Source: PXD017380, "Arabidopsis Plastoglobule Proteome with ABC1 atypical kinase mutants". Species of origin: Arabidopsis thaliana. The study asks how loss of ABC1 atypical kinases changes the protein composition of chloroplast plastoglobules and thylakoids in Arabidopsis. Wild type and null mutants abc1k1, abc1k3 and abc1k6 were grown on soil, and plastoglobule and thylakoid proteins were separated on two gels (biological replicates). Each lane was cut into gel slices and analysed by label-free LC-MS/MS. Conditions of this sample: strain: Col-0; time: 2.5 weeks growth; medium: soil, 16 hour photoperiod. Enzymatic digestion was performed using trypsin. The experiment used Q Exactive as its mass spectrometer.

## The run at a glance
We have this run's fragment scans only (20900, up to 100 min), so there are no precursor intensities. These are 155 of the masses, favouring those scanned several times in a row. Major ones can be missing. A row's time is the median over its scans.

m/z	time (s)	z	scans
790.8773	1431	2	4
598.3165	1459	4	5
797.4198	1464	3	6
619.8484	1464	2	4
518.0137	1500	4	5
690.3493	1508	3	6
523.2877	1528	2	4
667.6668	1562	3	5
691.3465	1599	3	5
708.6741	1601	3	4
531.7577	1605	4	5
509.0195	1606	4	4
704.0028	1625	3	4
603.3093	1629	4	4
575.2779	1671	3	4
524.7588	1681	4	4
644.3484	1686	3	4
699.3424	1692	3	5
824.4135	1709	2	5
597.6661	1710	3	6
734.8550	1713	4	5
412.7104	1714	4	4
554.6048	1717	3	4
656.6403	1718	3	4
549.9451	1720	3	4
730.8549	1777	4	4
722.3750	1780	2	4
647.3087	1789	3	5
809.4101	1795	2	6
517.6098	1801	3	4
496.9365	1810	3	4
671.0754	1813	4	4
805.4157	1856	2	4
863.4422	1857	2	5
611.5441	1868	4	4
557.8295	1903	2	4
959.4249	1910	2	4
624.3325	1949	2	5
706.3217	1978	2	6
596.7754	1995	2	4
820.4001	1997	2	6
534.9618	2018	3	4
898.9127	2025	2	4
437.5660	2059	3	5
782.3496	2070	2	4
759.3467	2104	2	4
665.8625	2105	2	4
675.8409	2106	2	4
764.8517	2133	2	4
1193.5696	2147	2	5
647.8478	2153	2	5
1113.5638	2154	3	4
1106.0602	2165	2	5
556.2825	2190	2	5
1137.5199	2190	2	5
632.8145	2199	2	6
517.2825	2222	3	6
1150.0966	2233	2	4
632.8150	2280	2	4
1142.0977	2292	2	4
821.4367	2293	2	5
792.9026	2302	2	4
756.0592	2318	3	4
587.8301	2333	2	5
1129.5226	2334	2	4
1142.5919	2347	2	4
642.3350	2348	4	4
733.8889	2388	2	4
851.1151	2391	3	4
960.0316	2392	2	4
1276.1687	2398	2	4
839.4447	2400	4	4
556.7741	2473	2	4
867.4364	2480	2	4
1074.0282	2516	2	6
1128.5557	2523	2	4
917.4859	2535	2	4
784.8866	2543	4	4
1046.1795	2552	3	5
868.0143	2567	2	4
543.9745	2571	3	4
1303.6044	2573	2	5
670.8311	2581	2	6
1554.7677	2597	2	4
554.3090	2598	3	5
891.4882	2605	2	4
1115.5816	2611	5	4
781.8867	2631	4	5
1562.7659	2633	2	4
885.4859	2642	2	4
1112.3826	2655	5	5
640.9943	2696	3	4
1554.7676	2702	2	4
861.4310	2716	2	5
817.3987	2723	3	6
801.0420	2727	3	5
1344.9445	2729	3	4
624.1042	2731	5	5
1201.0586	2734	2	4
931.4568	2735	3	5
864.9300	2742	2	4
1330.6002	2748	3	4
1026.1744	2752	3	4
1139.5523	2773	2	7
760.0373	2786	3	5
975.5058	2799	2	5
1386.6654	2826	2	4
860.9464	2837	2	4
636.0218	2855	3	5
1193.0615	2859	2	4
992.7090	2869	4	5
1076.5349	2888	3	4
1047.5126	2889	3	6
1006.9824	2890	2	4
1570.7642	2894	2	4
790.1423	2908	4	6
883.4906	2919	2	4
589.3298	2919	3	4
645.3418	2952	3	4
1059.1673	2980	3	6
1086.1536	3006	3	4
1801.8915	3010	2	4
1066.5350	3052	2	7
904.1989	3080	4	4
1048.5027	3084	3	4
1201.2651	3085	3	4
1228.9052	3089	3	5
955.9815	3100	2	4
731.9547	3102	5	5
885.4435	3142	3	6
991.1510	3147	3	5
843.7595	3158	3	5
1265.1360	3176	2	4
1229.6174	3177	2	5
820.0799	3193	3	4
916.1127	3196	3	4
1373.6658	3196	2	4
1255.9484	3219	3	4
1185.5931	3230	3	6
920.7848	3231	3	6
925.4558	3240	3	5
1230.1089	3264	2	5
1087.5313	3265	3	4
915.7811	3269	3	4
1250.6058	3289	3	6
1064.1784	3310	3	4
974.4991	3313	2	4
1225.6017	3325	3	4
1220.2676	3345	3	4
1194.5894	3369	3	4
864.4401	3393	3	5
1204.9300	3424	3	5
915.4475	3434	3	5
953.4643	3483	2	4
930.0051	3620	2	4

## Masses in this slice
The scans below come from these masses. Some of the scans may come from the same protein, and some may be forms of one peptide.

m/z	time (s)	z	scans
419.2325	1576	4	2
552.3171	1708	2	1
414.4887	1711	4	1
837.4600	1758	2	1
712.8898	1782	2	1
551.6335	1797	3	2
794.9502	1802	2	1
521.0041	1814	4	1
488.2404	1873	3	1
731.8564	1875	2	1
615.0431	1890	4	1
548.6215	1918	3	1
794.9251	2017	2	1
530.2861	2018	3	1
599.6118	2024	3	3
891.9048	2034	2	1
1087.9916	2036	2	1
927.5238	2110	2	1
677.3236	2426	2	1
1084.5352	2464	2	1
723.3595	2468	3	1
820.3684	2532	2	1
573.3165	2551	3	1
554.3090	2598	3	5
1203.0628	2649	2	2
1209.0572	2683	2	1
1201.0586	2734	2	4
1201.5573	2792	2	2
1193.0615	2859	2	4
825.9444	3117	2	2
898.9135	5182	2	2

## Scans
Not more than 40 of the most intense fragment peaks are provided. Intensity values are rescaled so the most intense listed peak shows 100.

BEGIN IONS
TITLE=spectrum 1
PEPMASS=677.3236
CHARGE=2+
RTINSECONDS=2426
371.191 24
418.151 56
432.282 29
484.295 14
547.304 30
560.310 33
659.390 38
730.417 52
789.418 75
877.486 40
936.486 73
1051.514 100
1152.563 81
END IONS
Sequence: NSTDFIEDWVK
Assignment confidence: strong
Protein: Beta carbonic anhydrase 1, chloroplastic (BCA1, P27140) (or a close relative)
Fragment matches:
1051.51	y8
1152.56	y9
789.42	y6
936.49	y7

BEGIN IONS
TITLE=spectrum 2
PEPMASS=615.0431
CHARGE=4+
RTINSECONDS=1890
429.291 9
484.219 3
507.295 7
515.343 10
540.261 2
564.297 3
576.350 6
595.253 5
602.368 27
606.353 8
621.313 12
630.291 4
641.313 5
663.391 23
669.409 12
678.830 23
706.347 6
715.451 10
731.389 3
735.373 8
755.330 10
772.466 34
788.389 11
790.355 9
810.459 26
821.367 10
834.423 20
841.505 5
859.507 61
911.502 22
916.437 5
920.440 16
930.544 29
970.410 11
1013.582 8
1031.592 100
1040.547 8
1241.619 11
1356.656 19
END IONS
Sequence: GTGTANQC(+57.02)PTIDGGSETFSFKPGK
Assignment confidence: strong
Protein: Oxygen-evolving enhancer protein 1-1, chloroplastic (PSBO1, P23321)
Fragment matches:
810.46	y7
663.39	y6
678.83	y13++
911.50	y8
834.42	y16++
1356.66	y13
621.31	y12++
970.41	b10-H2O
1241.62	y12
429.29	y4
1040.55	y9
735.37	y14++
576.35	y5
630.29	b7
484.22	b6-H2O
564.30	y10++

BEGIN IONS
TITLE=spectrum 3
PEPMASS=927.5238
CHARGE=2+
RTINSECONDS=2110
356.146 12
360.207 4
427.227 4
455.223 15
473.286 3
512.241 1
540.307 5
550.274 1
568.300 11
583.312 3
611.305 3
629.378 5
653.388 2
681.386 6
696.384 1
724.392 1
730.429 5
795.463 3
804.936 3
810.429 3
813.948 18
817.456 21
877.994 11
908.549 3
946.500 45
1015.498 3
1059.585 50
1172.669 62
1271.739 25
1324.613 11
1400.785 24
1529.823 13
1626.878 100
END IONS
Sequence: VKPEEVLIESTGVIGQR
Assignment confidence: very strong
Protein: Arginine biosynthesis bifunctional protein ArgJ, chloroplastic (At2g37500, Q9ZUR7)
Fragment matches:
1626.88	y15
1172.67	y11
1059.59	y10
946.50	y9
1271.74	y12
1400.79	y13
817.46	y8
813.95	y15++
1529.82	y14
356.15	PEE internal
568.30	PEEVL internal
877.99	y16++
681.39	PEEVLI internal
730.43	y7
629.38	y6
473.29	y4
804.94	y15-H2O++
795.46	b7
908.55	b8
583.31	b5

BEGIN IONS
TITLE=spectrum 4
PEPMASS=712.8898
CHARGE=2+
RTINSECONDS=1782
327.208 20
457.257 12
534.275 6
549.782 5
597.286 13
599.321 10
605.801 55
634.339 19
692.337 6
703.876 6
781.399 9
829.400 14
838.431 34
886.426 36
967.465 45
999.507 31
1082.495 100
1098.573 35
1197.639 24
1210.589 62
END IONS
Sequence: NIVVIGHSAC(+57.02)GGIK
Assignment confidence: very strong
Protein: Beta carbonic anhydrase 1, chloroplastic (BCA1, P27140) (or a close relative)
Fragment matches:
886.43	y9
1098.57	y11
999.51	y10
1197.64	y12
327.21	b3
829.40	y8
599.32	y12++
692.34	y7
534.28	y5
703.88	parent-H2O++
549.78	y11++

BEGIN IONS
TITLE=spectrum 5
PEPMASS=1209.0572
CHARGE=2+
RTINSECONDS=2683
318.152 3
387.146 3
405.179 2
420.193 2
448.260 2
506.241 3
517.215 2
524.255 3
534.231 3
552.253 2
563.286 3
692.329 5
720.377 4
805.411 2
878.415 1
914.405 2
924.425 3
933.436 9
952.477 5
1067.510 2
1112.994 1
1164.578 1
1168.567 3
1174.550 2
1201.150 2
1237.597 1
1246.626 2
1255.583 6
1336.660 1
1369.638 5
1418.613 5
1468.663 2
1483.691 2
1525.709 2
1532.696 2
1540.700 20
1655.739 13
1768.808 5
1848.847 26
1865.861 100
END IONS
Sequence: GLM(+15.99)SFPLDGNNSTDFIEDW(+15.99)VK
Assignment confidence: moderate
Protein: Beta carbonic anhydrase 1, chloroplastic (BCA1, P27140) (or a close relative), if the peptide is right
Fragment matches:
1865.86	y16
1848.85	y16-NH3
1540.70	y13
1655.74	y14
933.44	y16++
1255.58	y10
1768.81	y15
1369.64	y11
692.33	y5
952.48	y7
534.23	b5-H2O
1168.57	y9
563.29	y4
924.43	y16-H2O++
524.26	a5
318.15	b3
805.41	y6
1483.69	y12
405.18	b4
1067.51	y8
448.26	y3
552.25	b5
1237.60	y10-H2O

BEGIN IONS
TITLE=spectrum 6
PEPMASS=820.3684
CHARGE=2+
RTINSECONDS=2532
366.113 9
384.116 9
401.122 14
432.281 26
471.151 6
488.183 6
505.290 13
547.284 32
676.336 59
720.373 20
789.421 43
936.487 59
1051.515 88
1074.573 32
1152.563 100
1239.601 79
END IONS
Relative to scan 1, the neutral mass is about 286.09 Da heavier. The peaks in common include scan 1's y6, y7, y8 and y9.
Sequence: DGNNSTDFIEDWVK
Assignment confidence: very strong
Protein: Beta carbonic anhydrase 1, chloroplastic (BCA1, P27140) (or a close relative)
Fragment matches:
1152.56	y9
1051.52	y8
1239.60	y10
936.49	y7
676.34	y5
789.42	y6
547.28	y4
384.12	b4-NH3
471.15	b5-NH3
488.18	b5

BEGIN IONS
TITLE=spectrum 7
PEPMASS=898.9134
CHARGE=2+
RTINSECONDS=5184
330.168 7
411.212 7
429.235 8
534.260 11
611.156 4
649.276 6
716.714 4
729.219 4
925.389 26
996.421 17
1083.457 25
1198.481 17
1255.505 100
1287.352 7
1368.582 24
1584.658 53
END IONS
Sequence: no confident match

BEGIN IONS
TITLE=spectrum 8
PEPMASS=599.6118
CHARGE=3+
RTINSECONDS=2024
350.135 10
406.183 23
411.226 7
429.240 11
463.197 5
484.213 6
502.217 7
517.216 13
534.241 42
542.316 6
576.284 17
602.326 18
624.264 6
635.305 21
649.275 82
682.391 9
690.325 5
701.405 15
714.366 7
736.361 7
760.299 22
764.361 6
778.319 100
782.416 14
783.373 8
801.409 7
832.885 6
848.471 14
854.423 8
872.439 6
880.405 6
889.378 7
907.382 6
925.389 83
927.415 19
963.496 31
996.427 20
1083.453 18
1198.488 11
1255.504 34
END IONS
Sequence: VISELGDSAFEDQC(+57.02)GR(+14.02)
Assignment confidence: strong
Protein: Beta carbonic anhydrase 1, chloroplastic (BCA1, P27140)
Fragment matches:
778.32	y6
925.39	y7
649.28	y5
534.24	y4
1255.50	y11
406.18	y3
760.30	y6-H2O
996.43	y8
1083.45	y9
517.22	y4-NH3
429.24	b4
1198.49	y10
854.42	b9-H2O
714.37	b7
801.41	b8
411.23	b4-H2O
542.32	b5
907.38	y7-H2O
872.44	b9
463.20	y7++

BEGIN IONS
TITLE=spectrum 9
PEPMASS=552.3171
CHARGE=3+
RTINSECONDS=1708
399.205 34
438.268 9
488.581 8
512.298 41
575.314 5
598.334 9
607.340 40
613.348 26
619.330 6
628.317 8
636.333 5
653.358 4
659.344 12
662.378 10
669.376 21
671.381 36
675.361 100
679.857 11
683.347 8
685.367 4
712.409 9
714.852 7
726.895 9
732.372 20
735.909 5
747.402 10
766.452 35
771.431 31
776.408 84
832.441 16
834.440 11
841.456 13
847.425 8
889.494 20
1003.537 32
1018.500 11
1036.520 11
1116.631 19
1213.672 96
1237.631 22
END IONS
Sequence: IAEKPLNLTYIHSR
Assignment confidence: very strong
Protein: Outer envelope pore protein 24B, chloroplastic (OEP24B, Q8H0Y1)
Fragment matches:
675.36	y5
1213.67	y10
776.41	y6
512.30	y4
607.34	y10++
671.38	y11++
766.45	b7
399.21	y3
1003.54	y8
771.43	y13++
889.49	y7
1116.63	y9
662.38	y11-H2O++
598.33	y10-H2O++
726.90	y12-H2O++
735.91	y12++

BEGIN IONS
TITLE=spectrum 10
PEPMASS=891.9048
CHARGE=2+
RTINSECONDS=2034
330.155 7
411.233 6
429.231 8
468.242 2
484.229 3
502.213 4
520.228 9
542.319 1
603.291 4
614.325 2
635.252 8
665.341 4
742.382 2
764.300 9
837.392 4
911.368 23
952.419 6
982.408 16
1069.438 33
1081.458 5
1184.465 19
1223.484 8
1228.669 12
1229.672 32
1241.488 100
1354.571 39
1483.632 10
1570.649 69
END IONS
Relative to scan 8, this peptide measures about 14.02 Da lighter. Recurring here: scan 8's b4 and b5. Moved by the same mass: scan 8's y4 to 520.23, y5 to 635.25, y6 to 764.30, y7 to 911.37, y8 to 982.41.
Sequence: VISELGDSAFEDQC(+57.02)GR
Assignment confidence: very strong
Protein: Beta carbonic anhydrase 1, chloroplastic (BCA1, P27140)
Fragment matches:
1241.49	y11
1570.65	y14
1354.57	y12
1069.44	y9
911.37	y7
1184.47	y10
982.41	y8
520.23	y4
764.30	y6
1223.48	y11-H2O
635.25	y5
429.23	b4
542.32	b5

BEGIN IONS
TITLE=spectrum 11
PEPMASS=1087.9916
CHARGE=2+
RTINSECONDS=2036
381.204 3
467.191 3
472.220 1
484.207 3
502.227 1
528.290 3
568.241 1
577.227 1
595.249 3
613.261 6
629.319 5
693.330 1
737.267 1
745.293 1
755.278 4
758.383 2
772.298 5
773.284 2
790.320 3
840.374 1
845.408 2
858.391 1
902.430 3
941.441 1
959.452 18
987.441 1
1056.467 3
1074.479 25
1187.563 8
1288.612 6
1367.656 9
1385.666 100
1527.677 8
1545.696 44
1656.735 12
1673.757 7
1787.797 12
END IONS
Against scan 2, the neutral mass is about 282.17 Da lighter. Shifted by that mass, divided by the ion's charge: that scan's y12 to 959.45 (y9 here), y13 to 1074.48 (y10 here), y16++ to 693.33 (y13++ here).
Sequence: GTGTANQC(+57.02)PTIDGGSETFSFK
Assignment confidence: very strong
Protein: Oxygen-evolving enhancer protein 1-1, chloroplastic (PSBO1, P23321) (or a close relative)
Fragment matches:
1385.67	y13
1545.70	y14
1074.48	y10
959.45	y9
1787.80	y16
1656.74	y15-NH3
1367.66	y13-H2O
1527.68	y14-H2O
1187.56	y11
1673.76	y15
1288.61	y12
613.26	b7-NH3
790.32	b8
1056.47	y10-H2O
902.43	y8
845.41	y7
773.28	b8-NH3
941.44	y9-H2O
502.23	b6
693.33	y13++

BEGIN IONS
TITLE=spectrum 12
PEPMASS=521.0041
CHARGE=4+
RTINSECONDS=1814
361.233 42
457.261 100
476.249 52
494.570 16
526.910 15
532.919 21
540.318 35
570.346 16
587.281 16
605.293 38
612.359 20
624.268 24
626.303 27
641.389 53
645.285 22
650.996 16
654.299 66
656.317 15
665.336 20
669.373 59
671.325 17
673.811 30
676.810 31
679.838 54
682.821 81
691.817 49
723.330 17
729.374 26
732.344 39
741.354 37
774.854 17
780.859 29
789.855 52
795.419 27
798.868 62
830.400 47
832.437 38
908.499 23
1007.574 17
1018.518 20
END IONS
Sequence: LANSVDVGSLRDPQEDSVR, carrying an aluminium ion in place of three protons (+23.958 Da) at an undetermined site
Assignment confidence: weak
Protein: Cytochrome b-c1 complex subunit Rieske-1, mitochondrial (UCR1-1, Q94JS0) (or a close relative), if the peptide is right
Fragment matches:
798.87	y14++
679.84	y12++
476.25	y4
830.40	y7
605.29	y5
626.30	b12++
729.37	y13++
532.92	y14+++
671.33	y12-NH3++
723.33	b7
587.28	y5-H2O

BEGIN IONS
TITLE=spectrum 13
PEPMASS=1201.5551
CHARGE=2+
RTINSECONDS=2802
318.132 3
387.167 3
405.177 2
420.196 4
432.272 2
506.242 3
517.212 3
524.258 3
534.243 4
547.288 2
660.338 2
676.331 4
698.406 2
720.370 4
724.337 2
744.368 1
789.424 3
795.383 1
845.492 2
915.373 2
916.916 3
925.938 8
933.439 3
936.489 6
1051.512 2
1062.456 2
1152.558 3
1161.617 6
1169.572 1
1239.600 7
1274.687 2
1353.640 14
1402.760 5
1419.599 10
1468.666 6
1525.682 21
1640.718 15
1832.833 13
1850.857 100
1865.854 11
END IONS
Against scan 6, the neutral mass is about 762.37 Da heavier. The peaks in common include that scan's y4, y5, y6, y7, y8, y9 and y10.
Sequence: GLM(+15.99)SFPLDGN(+0.98)NSTDFIEDWVK
Assignment confidence: strong
Protein: Beta carbonic anhydrase 1, chloroplastic (BCA1, P27140) (or a close relative)
Fragment matches:
1850.86	y16
1525.68	y13
1640.72	y14
1353.64	y11
1832.83	y16-H2O
925.94	y16++
1239.60	y10
936.49	y7
1468.67	y12
534.24	b5-H2O
676.33	y5
1152.56	y9
789.42	y6
387.17	b4-H2O
916.92	y16-H2O++
1051.51	y8
547.29	y4
405.18	b4
744.37	b7-H2O

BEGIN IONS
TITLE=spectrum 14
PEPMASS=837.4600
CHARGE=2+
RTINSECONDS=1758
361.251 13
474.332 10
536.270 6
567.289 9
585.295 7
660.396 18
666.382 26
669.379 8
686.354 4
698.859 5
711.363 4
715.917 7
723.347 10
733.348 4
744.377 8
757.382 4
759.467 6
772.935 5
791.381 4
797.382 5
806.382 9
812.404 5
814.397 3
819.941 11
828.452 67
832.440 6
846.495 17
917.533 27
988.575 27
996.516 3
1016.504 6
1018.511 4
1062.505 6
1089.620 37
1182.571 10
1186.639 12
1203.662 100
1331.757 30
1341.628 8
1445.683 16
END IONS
Sequence: ENVKNTAASVGEITLK
Assignment confidence: very strong
Protein: Oxygen-evolving enhancer protein 1-1, chloroplastic (PSBO1, P23321) (or a close relative)
Fragment matches:
1203.66	y12
828.45	parent-H2O++
1089.62	y11
1331.76	y13
988.58	y10
917.53	y9
666.38	y13++
660.40	y6
846.50	y8
361.25	y3
1186.64	y12-NH3
474.33	y4
1182.57	b12-H2O
567.29	b5-H2O
585.30	b5
715.92	y14++
536.27	b11++
759.47	y7
698.86	b14-H2O++
772.94	y15++
686.35	b6
757.38	b7
996.52	b10-H2O

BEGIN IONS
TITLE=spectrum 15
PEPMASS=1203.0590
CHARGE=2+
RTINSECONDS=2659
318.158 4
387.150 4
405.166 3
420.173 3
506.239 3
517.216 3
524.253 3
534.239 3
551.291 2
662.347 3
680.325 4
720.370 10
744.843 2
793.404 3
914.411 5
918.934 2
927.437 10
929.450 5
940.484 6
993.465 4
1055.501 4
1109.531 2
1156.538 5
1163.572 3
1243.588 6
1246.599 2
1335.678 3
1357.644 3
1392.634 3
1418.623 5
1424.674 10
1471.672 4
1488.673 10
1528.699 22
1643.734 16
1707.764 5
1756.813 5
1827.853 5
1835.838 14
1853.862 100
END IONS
Against scan 13, the neutral mass is about 3.01 Da heavier. Moved by the same mass, divided by the ion's charge: that scan's y12 to 1471.67, y13 to 1528.70, y14 to 1643.73, y16 to 1853.86, y16++ to 927.44.
Sequence: GLM(+15.99)SFPLDGNNSTDFIEDW(+3.99)VK
Assignment confidence: strong
Protein: Beta carbonic anhydrase 1, chloroplastic (BCA1, P27140) (or a close relative)
Fragment matches:
1853.86	y16
1528.70	y13
1643.73	y14
1835.84	y16-H2O
927.44	y16++
940.48	y7
1243.59	y10
1756.81	y15
1707.76	b16-H2O
1156.54	y9
1471.67	y12
680.33	y5
1055.50	y8
1357.64	y11
534.24	b5-H2O
793.40	y6
551.29	y4
918.93	y16-NH3++

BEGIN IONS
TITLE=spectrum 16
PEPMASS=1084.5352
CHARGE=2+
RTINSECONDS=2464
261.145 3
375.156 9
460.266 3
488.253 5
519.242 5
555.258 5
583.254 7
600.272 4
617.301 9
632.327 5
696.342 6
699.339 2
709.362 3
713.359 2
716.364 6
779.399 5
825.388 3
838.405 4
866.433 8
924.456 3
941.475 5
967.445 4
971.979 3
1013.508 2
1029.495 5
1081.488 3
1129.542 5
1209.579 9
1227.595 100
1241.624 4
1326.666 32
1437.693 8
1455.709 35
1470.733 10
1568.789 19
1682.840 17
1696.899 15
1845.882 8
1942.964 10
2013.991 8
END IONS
Sequence: GPAPYNLEVPTYSFLEENK
Assignment confidence: very strong
Protein: Cytochrome b-c1 complex subunit Rieske-1, mitochondrial (UCR1-1, Q94JS0) (or a close relative)
Fragment matches:
1227.60	y10
1455.71	y12
1326.67	y11
1568.79	y13
1682.84	y14
1942.96	y16
1209.58	y10-H2O
2013.99	y17
1437.69	y12-H2O
1845.88	y15
866.43	y7
583.25	b6-NH3
696.34	b7-NH3
716.36	PYNLEV internal
488.25	PYNL internal
941.48	b9
779.40	y6
519.24	y4
1029.50	y8
632.33	y5
600.27	b6
971.98	y16++
825.39	b8-NH3
924.46	b9-NH3
709.36	PTYSFL internal
713.36	b7

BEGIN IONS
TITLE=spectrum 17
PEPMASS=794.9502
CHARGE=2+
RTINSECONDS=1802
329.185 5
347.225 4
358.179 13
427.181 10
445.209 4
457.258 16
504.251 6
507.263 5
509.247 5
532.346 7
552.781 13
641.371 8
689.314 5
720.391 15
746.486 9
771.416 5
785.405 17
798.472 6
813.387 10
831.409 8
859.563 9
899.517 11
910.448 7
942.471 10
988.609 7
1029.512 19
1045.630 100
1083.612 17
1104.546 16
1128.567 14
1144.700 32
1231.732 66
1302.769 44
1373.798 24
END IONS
Sequence: NTAASVGEITLK(+57.02)VTK
Assignment confidence: moderate
Other contenders: NTAASVGEITLKVTK(+57.02) (very weak)
Protein: Oxygen-evolving enhancer protein 1-1, chloroplastic (PSBO1, P23321)
Fragment matches under the best match:
1045.63	y9
1231.73	y11
1302.77	y12
1144.70	y10
1373.80	y13
358.18	b4
746.49	y6
859.56	y7
532.35	y4
988.61	y8
329.19	AASV internal
445.21	b5
347.23	y3

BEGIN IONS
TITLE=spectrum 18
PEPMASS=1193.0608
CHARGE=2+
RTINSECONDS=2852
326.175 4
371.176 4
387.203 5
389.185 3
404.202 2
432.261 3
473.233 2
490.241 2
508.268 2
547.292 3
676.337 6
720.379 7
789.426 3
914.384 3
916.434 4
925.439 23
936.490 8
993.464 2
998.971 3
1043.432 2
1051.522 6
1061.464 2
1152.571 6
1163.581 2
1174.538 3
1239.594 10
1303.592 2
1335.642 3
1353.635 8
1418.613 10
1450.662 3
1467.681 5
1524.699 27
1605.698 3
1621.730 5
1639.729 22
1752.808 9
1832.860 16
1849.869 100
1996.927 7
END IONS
Against scan 6, this peptide measures about 745.38 Da heavier. The peaks in common include scan 6's y4, y5, y6, y7, y8, y9 and y10.
Sequence: GLMSFPLDGNNSTDFIEDWVK
Assignment confidence: very strong
Protein: Beta carbonic anhydrase 1, chloroplastic (BCA1, P27140) (or a close relative)
Fragment matches:
1849.87	y16
1524.70	y13
925.44	y16++
1639.73	y14
1832.86	y16-NH3
1239.59	y10
1752.81	y15
1353.64	y11
936.49	y7
1996.93	y17
676.34	y5
1152.57	y9
1051.52	y8
1467.68	y12
1621.73	y14-H2O
916.43	y16-H2O++
371.18	b4-H2O
326.18	PLD internal
547.29	y4
998.97	y17++
789.43	y6
1335.64	y11-H2O
1450.66	y12-NH3
389.19	b4
432.26	y3

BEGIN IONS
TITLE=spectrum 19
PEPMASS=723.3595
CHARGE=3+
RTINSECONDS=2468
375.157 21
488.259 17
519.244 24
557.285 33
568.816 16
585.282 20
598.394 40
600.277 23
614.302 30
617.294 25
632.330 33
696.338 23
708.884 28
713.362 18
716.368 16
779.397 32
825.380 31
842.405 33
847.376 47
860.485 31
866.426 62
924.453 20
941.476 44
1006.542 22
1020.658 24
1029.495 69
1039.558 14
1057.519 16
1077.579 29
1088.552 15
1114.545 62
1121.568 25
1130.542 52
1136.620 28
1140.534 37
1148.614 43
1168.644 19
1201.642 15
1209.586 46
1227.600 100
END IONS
Same neutral mass as scan 16, in a different charge state and at about the same time. Shared peaks include that scan's b7, b9, y4, y5, y6, y7, y8 and y10.
Sequence: GPAPYNLEVPTYSFLEENK
Assignment confidence: very strong
Protein: Cytochrome b-c1 complex subunit Rieske-1, mitochondrial (UCR1-1, Q94JS0) (or a close relative)
Fragment matches:
1227.60	y10
1029.50	y8
866.43	y7
1130.54	y9
1209.59	y10-H2O
941.48	b9
842.41	b8
632.33	y5
779.40	y6
825.38	b8-NH3
614.30	y10++
617.29	PYNLE internal
1121.57	b11-H2O
519.24	y4
600.28	b6
696.34	b7-NH3
924.45	b9-NH3
713.36	b7
716.37	PYNLEV internal

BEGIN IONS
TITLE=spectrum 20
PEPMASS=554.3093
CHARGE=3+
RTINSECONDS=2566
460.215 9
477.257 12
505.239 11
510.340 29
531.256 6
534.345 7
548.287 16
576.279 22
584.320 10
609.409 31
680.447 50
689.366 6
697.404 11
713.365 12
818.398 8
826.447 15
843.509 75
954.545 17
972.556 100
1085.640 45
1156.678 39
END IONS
Sequence: YGGVGAAIEYAVLHLK
Assignment confidence: strong
Protein: Beta carbonic anhydrase 1, chloroplastic (BCA1, P27140)
Fragment matches:
972.56	y8
843.51	y7
680.45	y6
1085.64	y9
1156.68	y10
609.41	y5
510.34	y4
576.28	b7
954.55	y8-H2O
548.29	a7
505.24	b6
818.40	b9
689.37	b8

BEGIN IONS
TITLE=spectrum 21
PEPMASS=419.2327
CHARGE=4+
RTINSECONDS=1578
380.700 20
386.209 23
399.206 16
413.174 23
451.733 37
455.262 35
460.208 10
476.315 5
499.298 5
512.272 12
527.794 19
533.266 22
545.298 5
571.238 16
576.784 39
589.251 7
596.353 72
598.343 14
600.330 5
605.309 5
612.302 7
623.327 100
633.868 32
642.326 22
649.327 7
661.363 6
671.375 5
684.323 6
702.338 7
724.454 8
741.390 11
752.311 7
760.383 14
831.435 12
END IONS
Sequence: FYPAEDVKKPLPNR
Assignment confidence: very strong
Protein: Large ribosomal subunit protein eL6y (RPL6B, Q9C9C6) (or a close relative)
Fragment matches:
596.35	y5
455.26	y12+++
633.87	y11++
386.21	y3
598.34	y10++
741.39	b13-H2O++
724.45	y6
476.32	y8++
499.30	y4

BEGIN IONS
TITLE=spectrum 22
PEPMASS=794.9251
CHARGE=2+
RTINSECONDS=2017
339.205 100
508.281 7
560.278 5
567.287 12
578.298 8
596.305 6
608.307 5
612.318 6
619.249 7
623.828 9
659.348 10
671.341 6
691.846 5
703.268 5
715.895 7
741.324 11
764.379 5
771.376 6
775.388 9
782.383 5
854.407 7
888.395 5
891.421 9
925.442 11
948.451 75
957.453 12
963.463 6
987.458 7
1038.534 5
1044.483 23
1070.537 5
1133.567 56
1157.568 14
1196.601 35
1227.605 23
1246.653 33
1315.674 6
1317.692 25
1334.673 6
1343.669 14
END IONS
Sequence: GTLALK(+57.02)GGYYDFVK
Assignment confidence: moderate
Protein: Beta carbonic anhydrase 1, chloroplastic (BCA1, P27140), if the peptide is right
Fragment matches:
948.45	y8
1133.57	y9
1196.60	b11
1246.65	y10
1317.69	y11
1343.67	b12
567.29	y9++
659.35	y11++
891.42	y7
623.83	y10++
715.90	y12++
508.28	y4
671.34	y5
1315.67	a12

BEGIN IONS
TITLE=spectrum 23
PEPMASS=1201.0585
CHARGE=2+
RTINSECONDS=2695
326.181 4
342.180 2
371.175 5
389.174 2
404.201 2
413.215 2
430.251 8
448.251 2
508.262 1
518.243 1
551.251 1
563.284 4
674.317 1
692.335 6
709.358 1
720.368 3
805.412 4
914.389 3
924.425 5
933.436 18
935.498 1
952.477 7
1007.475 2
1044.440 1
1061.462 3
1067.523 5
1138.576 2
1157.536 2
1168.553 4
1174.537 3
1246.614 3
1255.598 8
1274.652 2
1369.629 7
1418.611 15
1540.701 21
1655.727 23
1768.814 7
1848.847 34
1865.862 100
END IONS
Relative to scan 18, this peptide measures about 16.00 Da heavier. Moved by the same mass: that scan's y3 to 448.25, y4 to 563.28, y5 to 692.34, y6 to 805.41, y7 to 952.48.
Sequence: GLMSFPLDGNNSTDFIEDW(+15.99)VK
Assignment confidence: moderate
Protein: Beta carbonic anhydrase 1, chloroplastic (BCA1, P27140) (or a close relative), if the peptide is right
Fragment matches:
1865.86	y16
1848.85	y16-NH3
1655.73	y14
1540.70	y13
933.44	y16++
1255.60	y10
1768.81	y15
952.48	y7
1369.63	y11
692.34	y5
1067.52	y8
924.43	y16-H2O++
371.18	b4-H2O
805.41	y6
563.28	y4
1168.55	y9
448.25	y3
518.24	b5-H2O
674.32	y5-H2O

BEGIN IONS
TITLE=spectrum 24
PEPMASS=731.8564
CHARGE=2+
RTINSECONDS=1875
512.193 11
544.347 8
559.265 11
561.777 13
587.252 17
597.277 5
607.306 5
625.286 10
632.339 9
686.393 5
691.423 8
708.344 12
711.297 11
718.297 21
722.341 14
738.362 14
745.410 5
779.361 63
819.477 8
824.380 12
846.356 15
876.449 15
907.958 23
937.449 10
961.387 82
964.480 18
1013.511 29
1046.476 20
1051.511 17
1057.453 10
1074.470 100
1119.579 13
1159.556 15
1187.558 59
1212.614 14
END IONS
Sequence: SYAQHMQDLIKE
Assignment confidence: very strong
Protein: Protein TIC 22, chloroplastic (TIC22, Q9SZB2)
Fragment matches:
1074.47	b9
961.39	b8
1187.56	b10
1013.51	y8
718.30	b6
1046.48	a9
587.25	b5
1159.56	a10
876.45	y7
846.36	b7
1212.61	y10
559.27	a5
512.19	HMQD internal
1057.45	b9-NH3
745.41	y6

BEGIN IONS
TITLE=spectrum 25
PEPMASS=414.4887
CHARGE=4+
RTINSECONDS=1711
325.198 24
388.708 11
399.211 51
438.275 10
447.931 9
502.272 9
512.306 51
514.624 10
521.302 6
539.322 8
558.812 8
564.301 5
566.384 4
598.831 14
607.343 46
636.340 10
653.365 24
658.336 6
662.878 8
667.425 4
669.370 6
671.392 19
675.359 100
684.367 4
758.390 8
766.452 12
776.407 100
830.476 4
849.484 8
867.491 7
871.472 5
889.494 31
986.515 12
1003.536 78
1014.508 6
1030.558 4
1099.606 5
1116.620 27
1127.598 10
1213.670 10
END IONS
Same neutral mass as scan 9, in a different charge state and at about the same time. Recurring here: scan 9's y5, y6, y7, y8, y9, y10, y10++ and y11++.
Sequence: IAEKPLNLTYIHSR
Assignment confidence: very strong
Protein: Outer envelope pore protein 24B, chloroplastic (OEP24B, Q8H0Y1)
Fragment matches:
675.36	y5
776.41	y6
1003.54	y8
399.21	y3
607.34	y10++
889.49	y7
1116.62	y9
671.39	y11++
598.83	y10-NH3++
766.45	b7
986.52	y8-NH3
388.71	y6++
1213.67	y10
438.28	PLNL internal
514.62	y13+++
447.93	y11+++
502.27	y8++
662.88	y11-NH3++
539.32	b5
558.81	y9++
758.39	y6-H2O
658.34	y5-NH3
1099.61	y9-NH3
871.47	y7-H2O

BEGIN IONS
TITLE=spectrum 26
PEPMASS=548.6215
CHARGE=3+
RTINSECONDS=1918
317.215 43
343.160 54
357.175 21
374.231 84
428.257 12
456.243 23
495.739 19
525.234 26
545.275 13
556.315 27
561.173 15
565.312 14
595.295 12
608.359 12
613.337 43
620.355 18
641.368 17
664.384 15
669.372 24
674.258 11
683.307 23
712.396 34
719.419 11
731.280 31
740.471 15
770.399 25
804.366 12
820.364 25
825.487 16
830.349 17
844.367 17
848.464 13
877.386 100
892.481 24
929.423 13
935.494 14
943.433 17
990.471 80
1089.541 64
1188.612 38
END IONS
Sequence: VENIVVIGHSAC(+47.98)GGIK
Assignment confidence: strong
Protein: Beta carbonic anhydrase 1, chloroplastic (BCA1, P27140) (or a close relative)
Fragment matches:
877.39	y9
990.47	y10
1089.54	y11
343.16	b3
317.22	y3
1188.61	y12
525.23	y5
820.36	y8
683.31	y7
456.24	b4
357.18	ENI internal
495.74	y10++
545.28	y11++

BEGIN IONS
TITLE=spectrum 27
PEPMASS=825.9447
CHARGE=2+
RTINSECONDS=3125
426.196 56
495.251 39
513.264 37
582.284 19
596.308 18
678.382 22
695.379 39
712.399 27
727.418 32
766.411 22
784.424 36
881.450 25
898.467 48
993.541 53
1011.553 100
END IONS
Sequence: EAVNVSLANLLTYPF
Assignment confidence: strong
Protein: Beta carbonic anhydrase 1, chloroplastic (BCA1, P27140) (or a close relative)
Fragment matches:
1011.55	b10
993.54	b10-H2O
898.47	b9
695.38	b7-H2O
513.26	b5
784.42	b8
881.45	b9-NH3
766.41	b8-H2O
582.28	b6-H2O

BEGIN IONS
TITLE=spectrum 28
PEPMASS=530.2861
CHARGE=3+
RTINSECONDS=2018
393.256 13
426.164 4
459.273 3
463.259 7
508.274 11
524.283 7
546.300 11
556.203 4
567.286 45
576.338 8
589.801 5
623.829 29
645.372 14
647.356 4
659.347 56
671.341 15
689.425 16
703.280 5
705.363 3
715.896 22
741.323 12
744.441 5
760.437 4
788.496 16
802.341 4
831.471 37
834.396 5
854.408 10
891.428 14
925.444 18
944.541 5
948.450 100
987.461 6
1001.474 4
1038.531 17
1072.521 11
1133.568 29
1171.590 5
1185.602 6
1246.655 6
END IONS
Sequence: GTLALK(+57.02)GGYYDFVK
Assignment confidence: strong
Protein: Beta carbonic anhydrase 1, chloroplastic (BCA1, P27140)
Fragment matches:
948.45	y8
659.35	y11++
567.29	y9++
623.83	y10++
1133.57	y9
715.90	y12++
671.34	y5
891.43	y7
393.26	y3
508.27	y4
524.28	parent-H2O+++
1246.66	y10
834.40	y6
589.80	b11-H2O++
426.16	YDF internal

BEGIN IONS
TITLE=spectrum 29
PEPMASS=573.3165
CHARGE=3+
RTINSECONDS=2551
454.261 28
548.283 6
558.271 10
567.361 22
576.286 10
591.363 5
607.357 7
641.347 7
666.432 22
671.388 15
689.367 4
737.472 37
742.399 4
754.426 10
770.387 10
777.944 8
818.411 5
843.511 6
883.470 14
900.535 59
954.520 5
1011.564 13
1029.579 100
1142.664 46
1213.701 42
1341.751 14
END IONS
Against scan 20, this peptide measures about 57.02 Da heavier. Recurring here: that scan's b7, b8 and b9. Moved by the same mass: scan 20's y4 to 567.36, y5 to 666.43, y6 to 737.47, y7 to 900.54, y8 to 1029.58.
Sequence: YGGVGAAIEYAVLH(+57.02)LK
Assignment confidence: moderate
Other contenders: YGGVGAAIEYAVLHLK(+57.02) (very weak)
Protein: Beta carbonic anhydrase 1, chloroplastic (BCA1, P27140), if the peptide is right
Fragment matches under the best match:
1029.58	y8
900.54	y7
1142.66	y9
1213.70	y10
737.47	y6
666.43	y5
567.36	y4
671.39	y12++
1341.75	y12
1011.56	y8-H2O
576.29	b7
558.27	b7-H2O
777.94	y15++
607.36	y10++
548.28	a7
818.41	b9
689.37	b8

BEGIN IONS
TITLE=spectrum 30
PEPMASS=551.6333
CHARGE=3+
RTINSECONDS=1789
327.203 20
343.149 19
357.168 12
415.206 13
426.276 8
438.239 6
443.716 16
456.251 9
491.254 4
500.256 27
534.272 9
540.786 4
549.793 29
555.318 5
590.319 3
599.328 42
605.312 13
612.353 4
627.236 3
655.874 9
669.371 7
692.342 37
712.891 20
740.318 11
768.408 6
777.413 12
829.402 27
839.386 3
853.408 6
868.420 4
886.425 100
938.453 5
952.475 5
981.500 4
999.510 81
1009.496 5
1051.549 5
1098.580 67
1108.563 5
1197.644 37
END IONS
Relative to scan 26, the neutral mass is about 9.04 Da heavier. Shared peaks include scan 26's b4. Moved by the same mass: scan 26's y5 to 534.27, y7 to 692.34, y8 to 829.40, y9 to 886.43, y10 to 999.51.
Sequence: VENIVVIGHSAC(+57.02)GGIK
Assignment confidence: very strong
Protein: Beta carbonic anhydrase 1, chloroplastic (BCA1, P27140) (or a close relative)
Fragment matches:
886.43	y9
999.51	y10
1098.58	y11
599.33	y12++
1197.64	y12
692.34	y7
549.79	y11++
829.40	y8
500.26	y10++
712.89	y14++
327.20	NIV internal
443.72	y9++
605.31	y6
415.21	y8++
777.41	y15++
655.87	y13++
456.25	b4
534.27	y5
426.28	NIVV internal
438.24	b4-H2O
768.41	y15-H2O++
555.32	b5
491.25	y10-H2O++
868.42	y9-H2O
540.79	y11-H2O++
981.50	y10-H2O
590.32	y12-H2O++

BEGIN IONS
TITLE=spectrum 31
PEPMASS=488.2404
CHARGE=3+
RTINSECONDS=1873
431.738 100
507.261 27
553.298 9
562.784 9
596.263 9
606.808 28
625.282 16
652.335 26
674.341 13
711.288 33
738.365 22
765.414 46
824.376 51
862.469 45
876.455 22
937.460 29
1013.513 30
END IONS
Sequence: SYAQHMQDLIKE
Assignment confidence: strong
Protein: Protein TIC 22, chloroplastic (TIC22, Q9SZB2)
Fragment matches:
1013.51	y8
606.81	y10++
507.26	y8++
876.46	y7
562.78	y9-NH3++

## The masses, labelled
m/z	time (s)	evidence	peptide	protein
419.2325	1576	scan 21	FYPAEDVKKPLPNR	RPL6B (or a close relative)
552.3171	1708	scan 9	IAEKPLNLTYIHSR	OEP24B
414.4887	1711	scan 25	IAEKPLNLTYIHSR	OEP24B
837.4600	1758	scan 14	ENVKNTAASVGEITLK	PSBO1 (or a close relative)
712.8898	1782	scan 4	NIVVIGHSAC(+57.02)GGIK	BCA1 (or a close relative)
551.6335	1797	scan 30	VENIVVIGHSAC(+57.02)GGIK	BCA1 (or a close relative)
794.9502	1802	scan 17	NTAASVGEITLK(+57.02)VTK (site uncertain)	PSBO1
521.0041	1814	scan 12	LANSVDVGSLRDPQEDSVR with an aluminium ion in place of three protons (+23.958 Da); the site is not settled (only a guess)	UCR1-1 (or a close relative), if the peptide is right
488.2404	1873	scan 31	SYAQHMQDLIKE	TIC22
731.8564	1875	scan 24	SYAQHMQDLIKE	TIC22
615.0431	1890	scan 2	GTGTANQC(+57.02)PTIDGGSETFSFKPGK	PSBO1
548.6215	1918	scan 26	VENIVVIGHSAC(+47.98)GGIK	BCA1 (or a close relative)
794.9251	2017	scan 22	GTLALK(+57.02)GGYYDFVK (uncertain)	BCA1, if the peptide is right
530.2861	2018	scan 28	GTLALK(+57.02)GGYYDFVK	BCA1
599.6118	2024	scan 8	VISELGDSAFEDQC(+57.02)GR(+14.02)	BCA1
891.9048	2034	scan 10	VISELGDSAFEDQC(+57.02)GR	BCA1
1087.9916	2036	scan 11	GTGTANQC(+57.02)PTIDGGSETFSFK	PSBO1 (or a close relative)
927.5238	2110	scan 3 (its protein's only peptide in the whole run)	VKPEEVLIESTGVIGQR	At2g37500 (rests on one peptide)
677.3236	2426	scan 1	NSTDFIEDWVK	BCA1 (or a close relative)
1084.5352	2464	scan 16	GPAPYNLEVPTYSFLEENK	UCR1-1 (or a close relative)
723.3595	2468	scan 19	GPAPYNLEVPTYSFLEENK	UCR1-1 (or a close relative)
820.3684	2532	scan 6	DGNNSTDFIEDWVK	BCA1 (or a close relative)
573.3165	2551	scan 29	YGGVGAAIEYAVLH(+57.02)LK (uncertain)	BCA1, if the peptide is right
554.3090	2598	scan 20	YGGVGAAIEYAVLHLK	BCA1
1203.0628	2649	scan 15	GLM(+15.99)SFPLDGNNSTDFIEDW(+3.99)VK	BCA1 (or a close relative)
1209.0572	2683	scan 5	GLM(+15.99)SFPLDGNNSTDFIEDW(+15.99)VK (uncertain)	BCA1 (or a close relative), if the peptide is right
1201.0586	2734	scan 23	GLMSFPLDGNNSTDFIEDW(+15.99)VK (uncertain)	BCA1 (or a close relative), if the peptide is right
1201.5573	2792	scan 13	GLM(+15.99)SFPLDGN(+0.98)NSTDFIEDWVK	BCA1 (or a close relative)
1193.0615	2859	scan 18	GLMSFPLDGNNSTDFIEDWVK	BCA1 (or a close relative)
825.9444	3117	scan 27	EAVNVSLANLLTYPF	BCA1 (or a close relative)
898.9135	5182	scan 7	unknown	-

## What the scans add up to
- Scans 1, 4, 6, 8, 10, 13, 15, 18, 20, 26, 27, 28 and 30: 9 peptides of Beta carbonic anhydrase 1, chloroplastic (BCA1, P27140). These scans cover residues 203-255, 264-279, 283-297 and 305-318 of its 347 residues. 6 of the peptides could also come from a close relative. Scans 5, 22, 23 and 29 may belong here too.
- Scans 2, 11, 14 and 17: 4 peptides of Oxygen-evolving enhancer protein 1-1, chloroplastic (PSBO1, P23321). These scans cover residues 107-130 and 273-291 of its 332 residues. 2 of the peptides could also come from a close relative.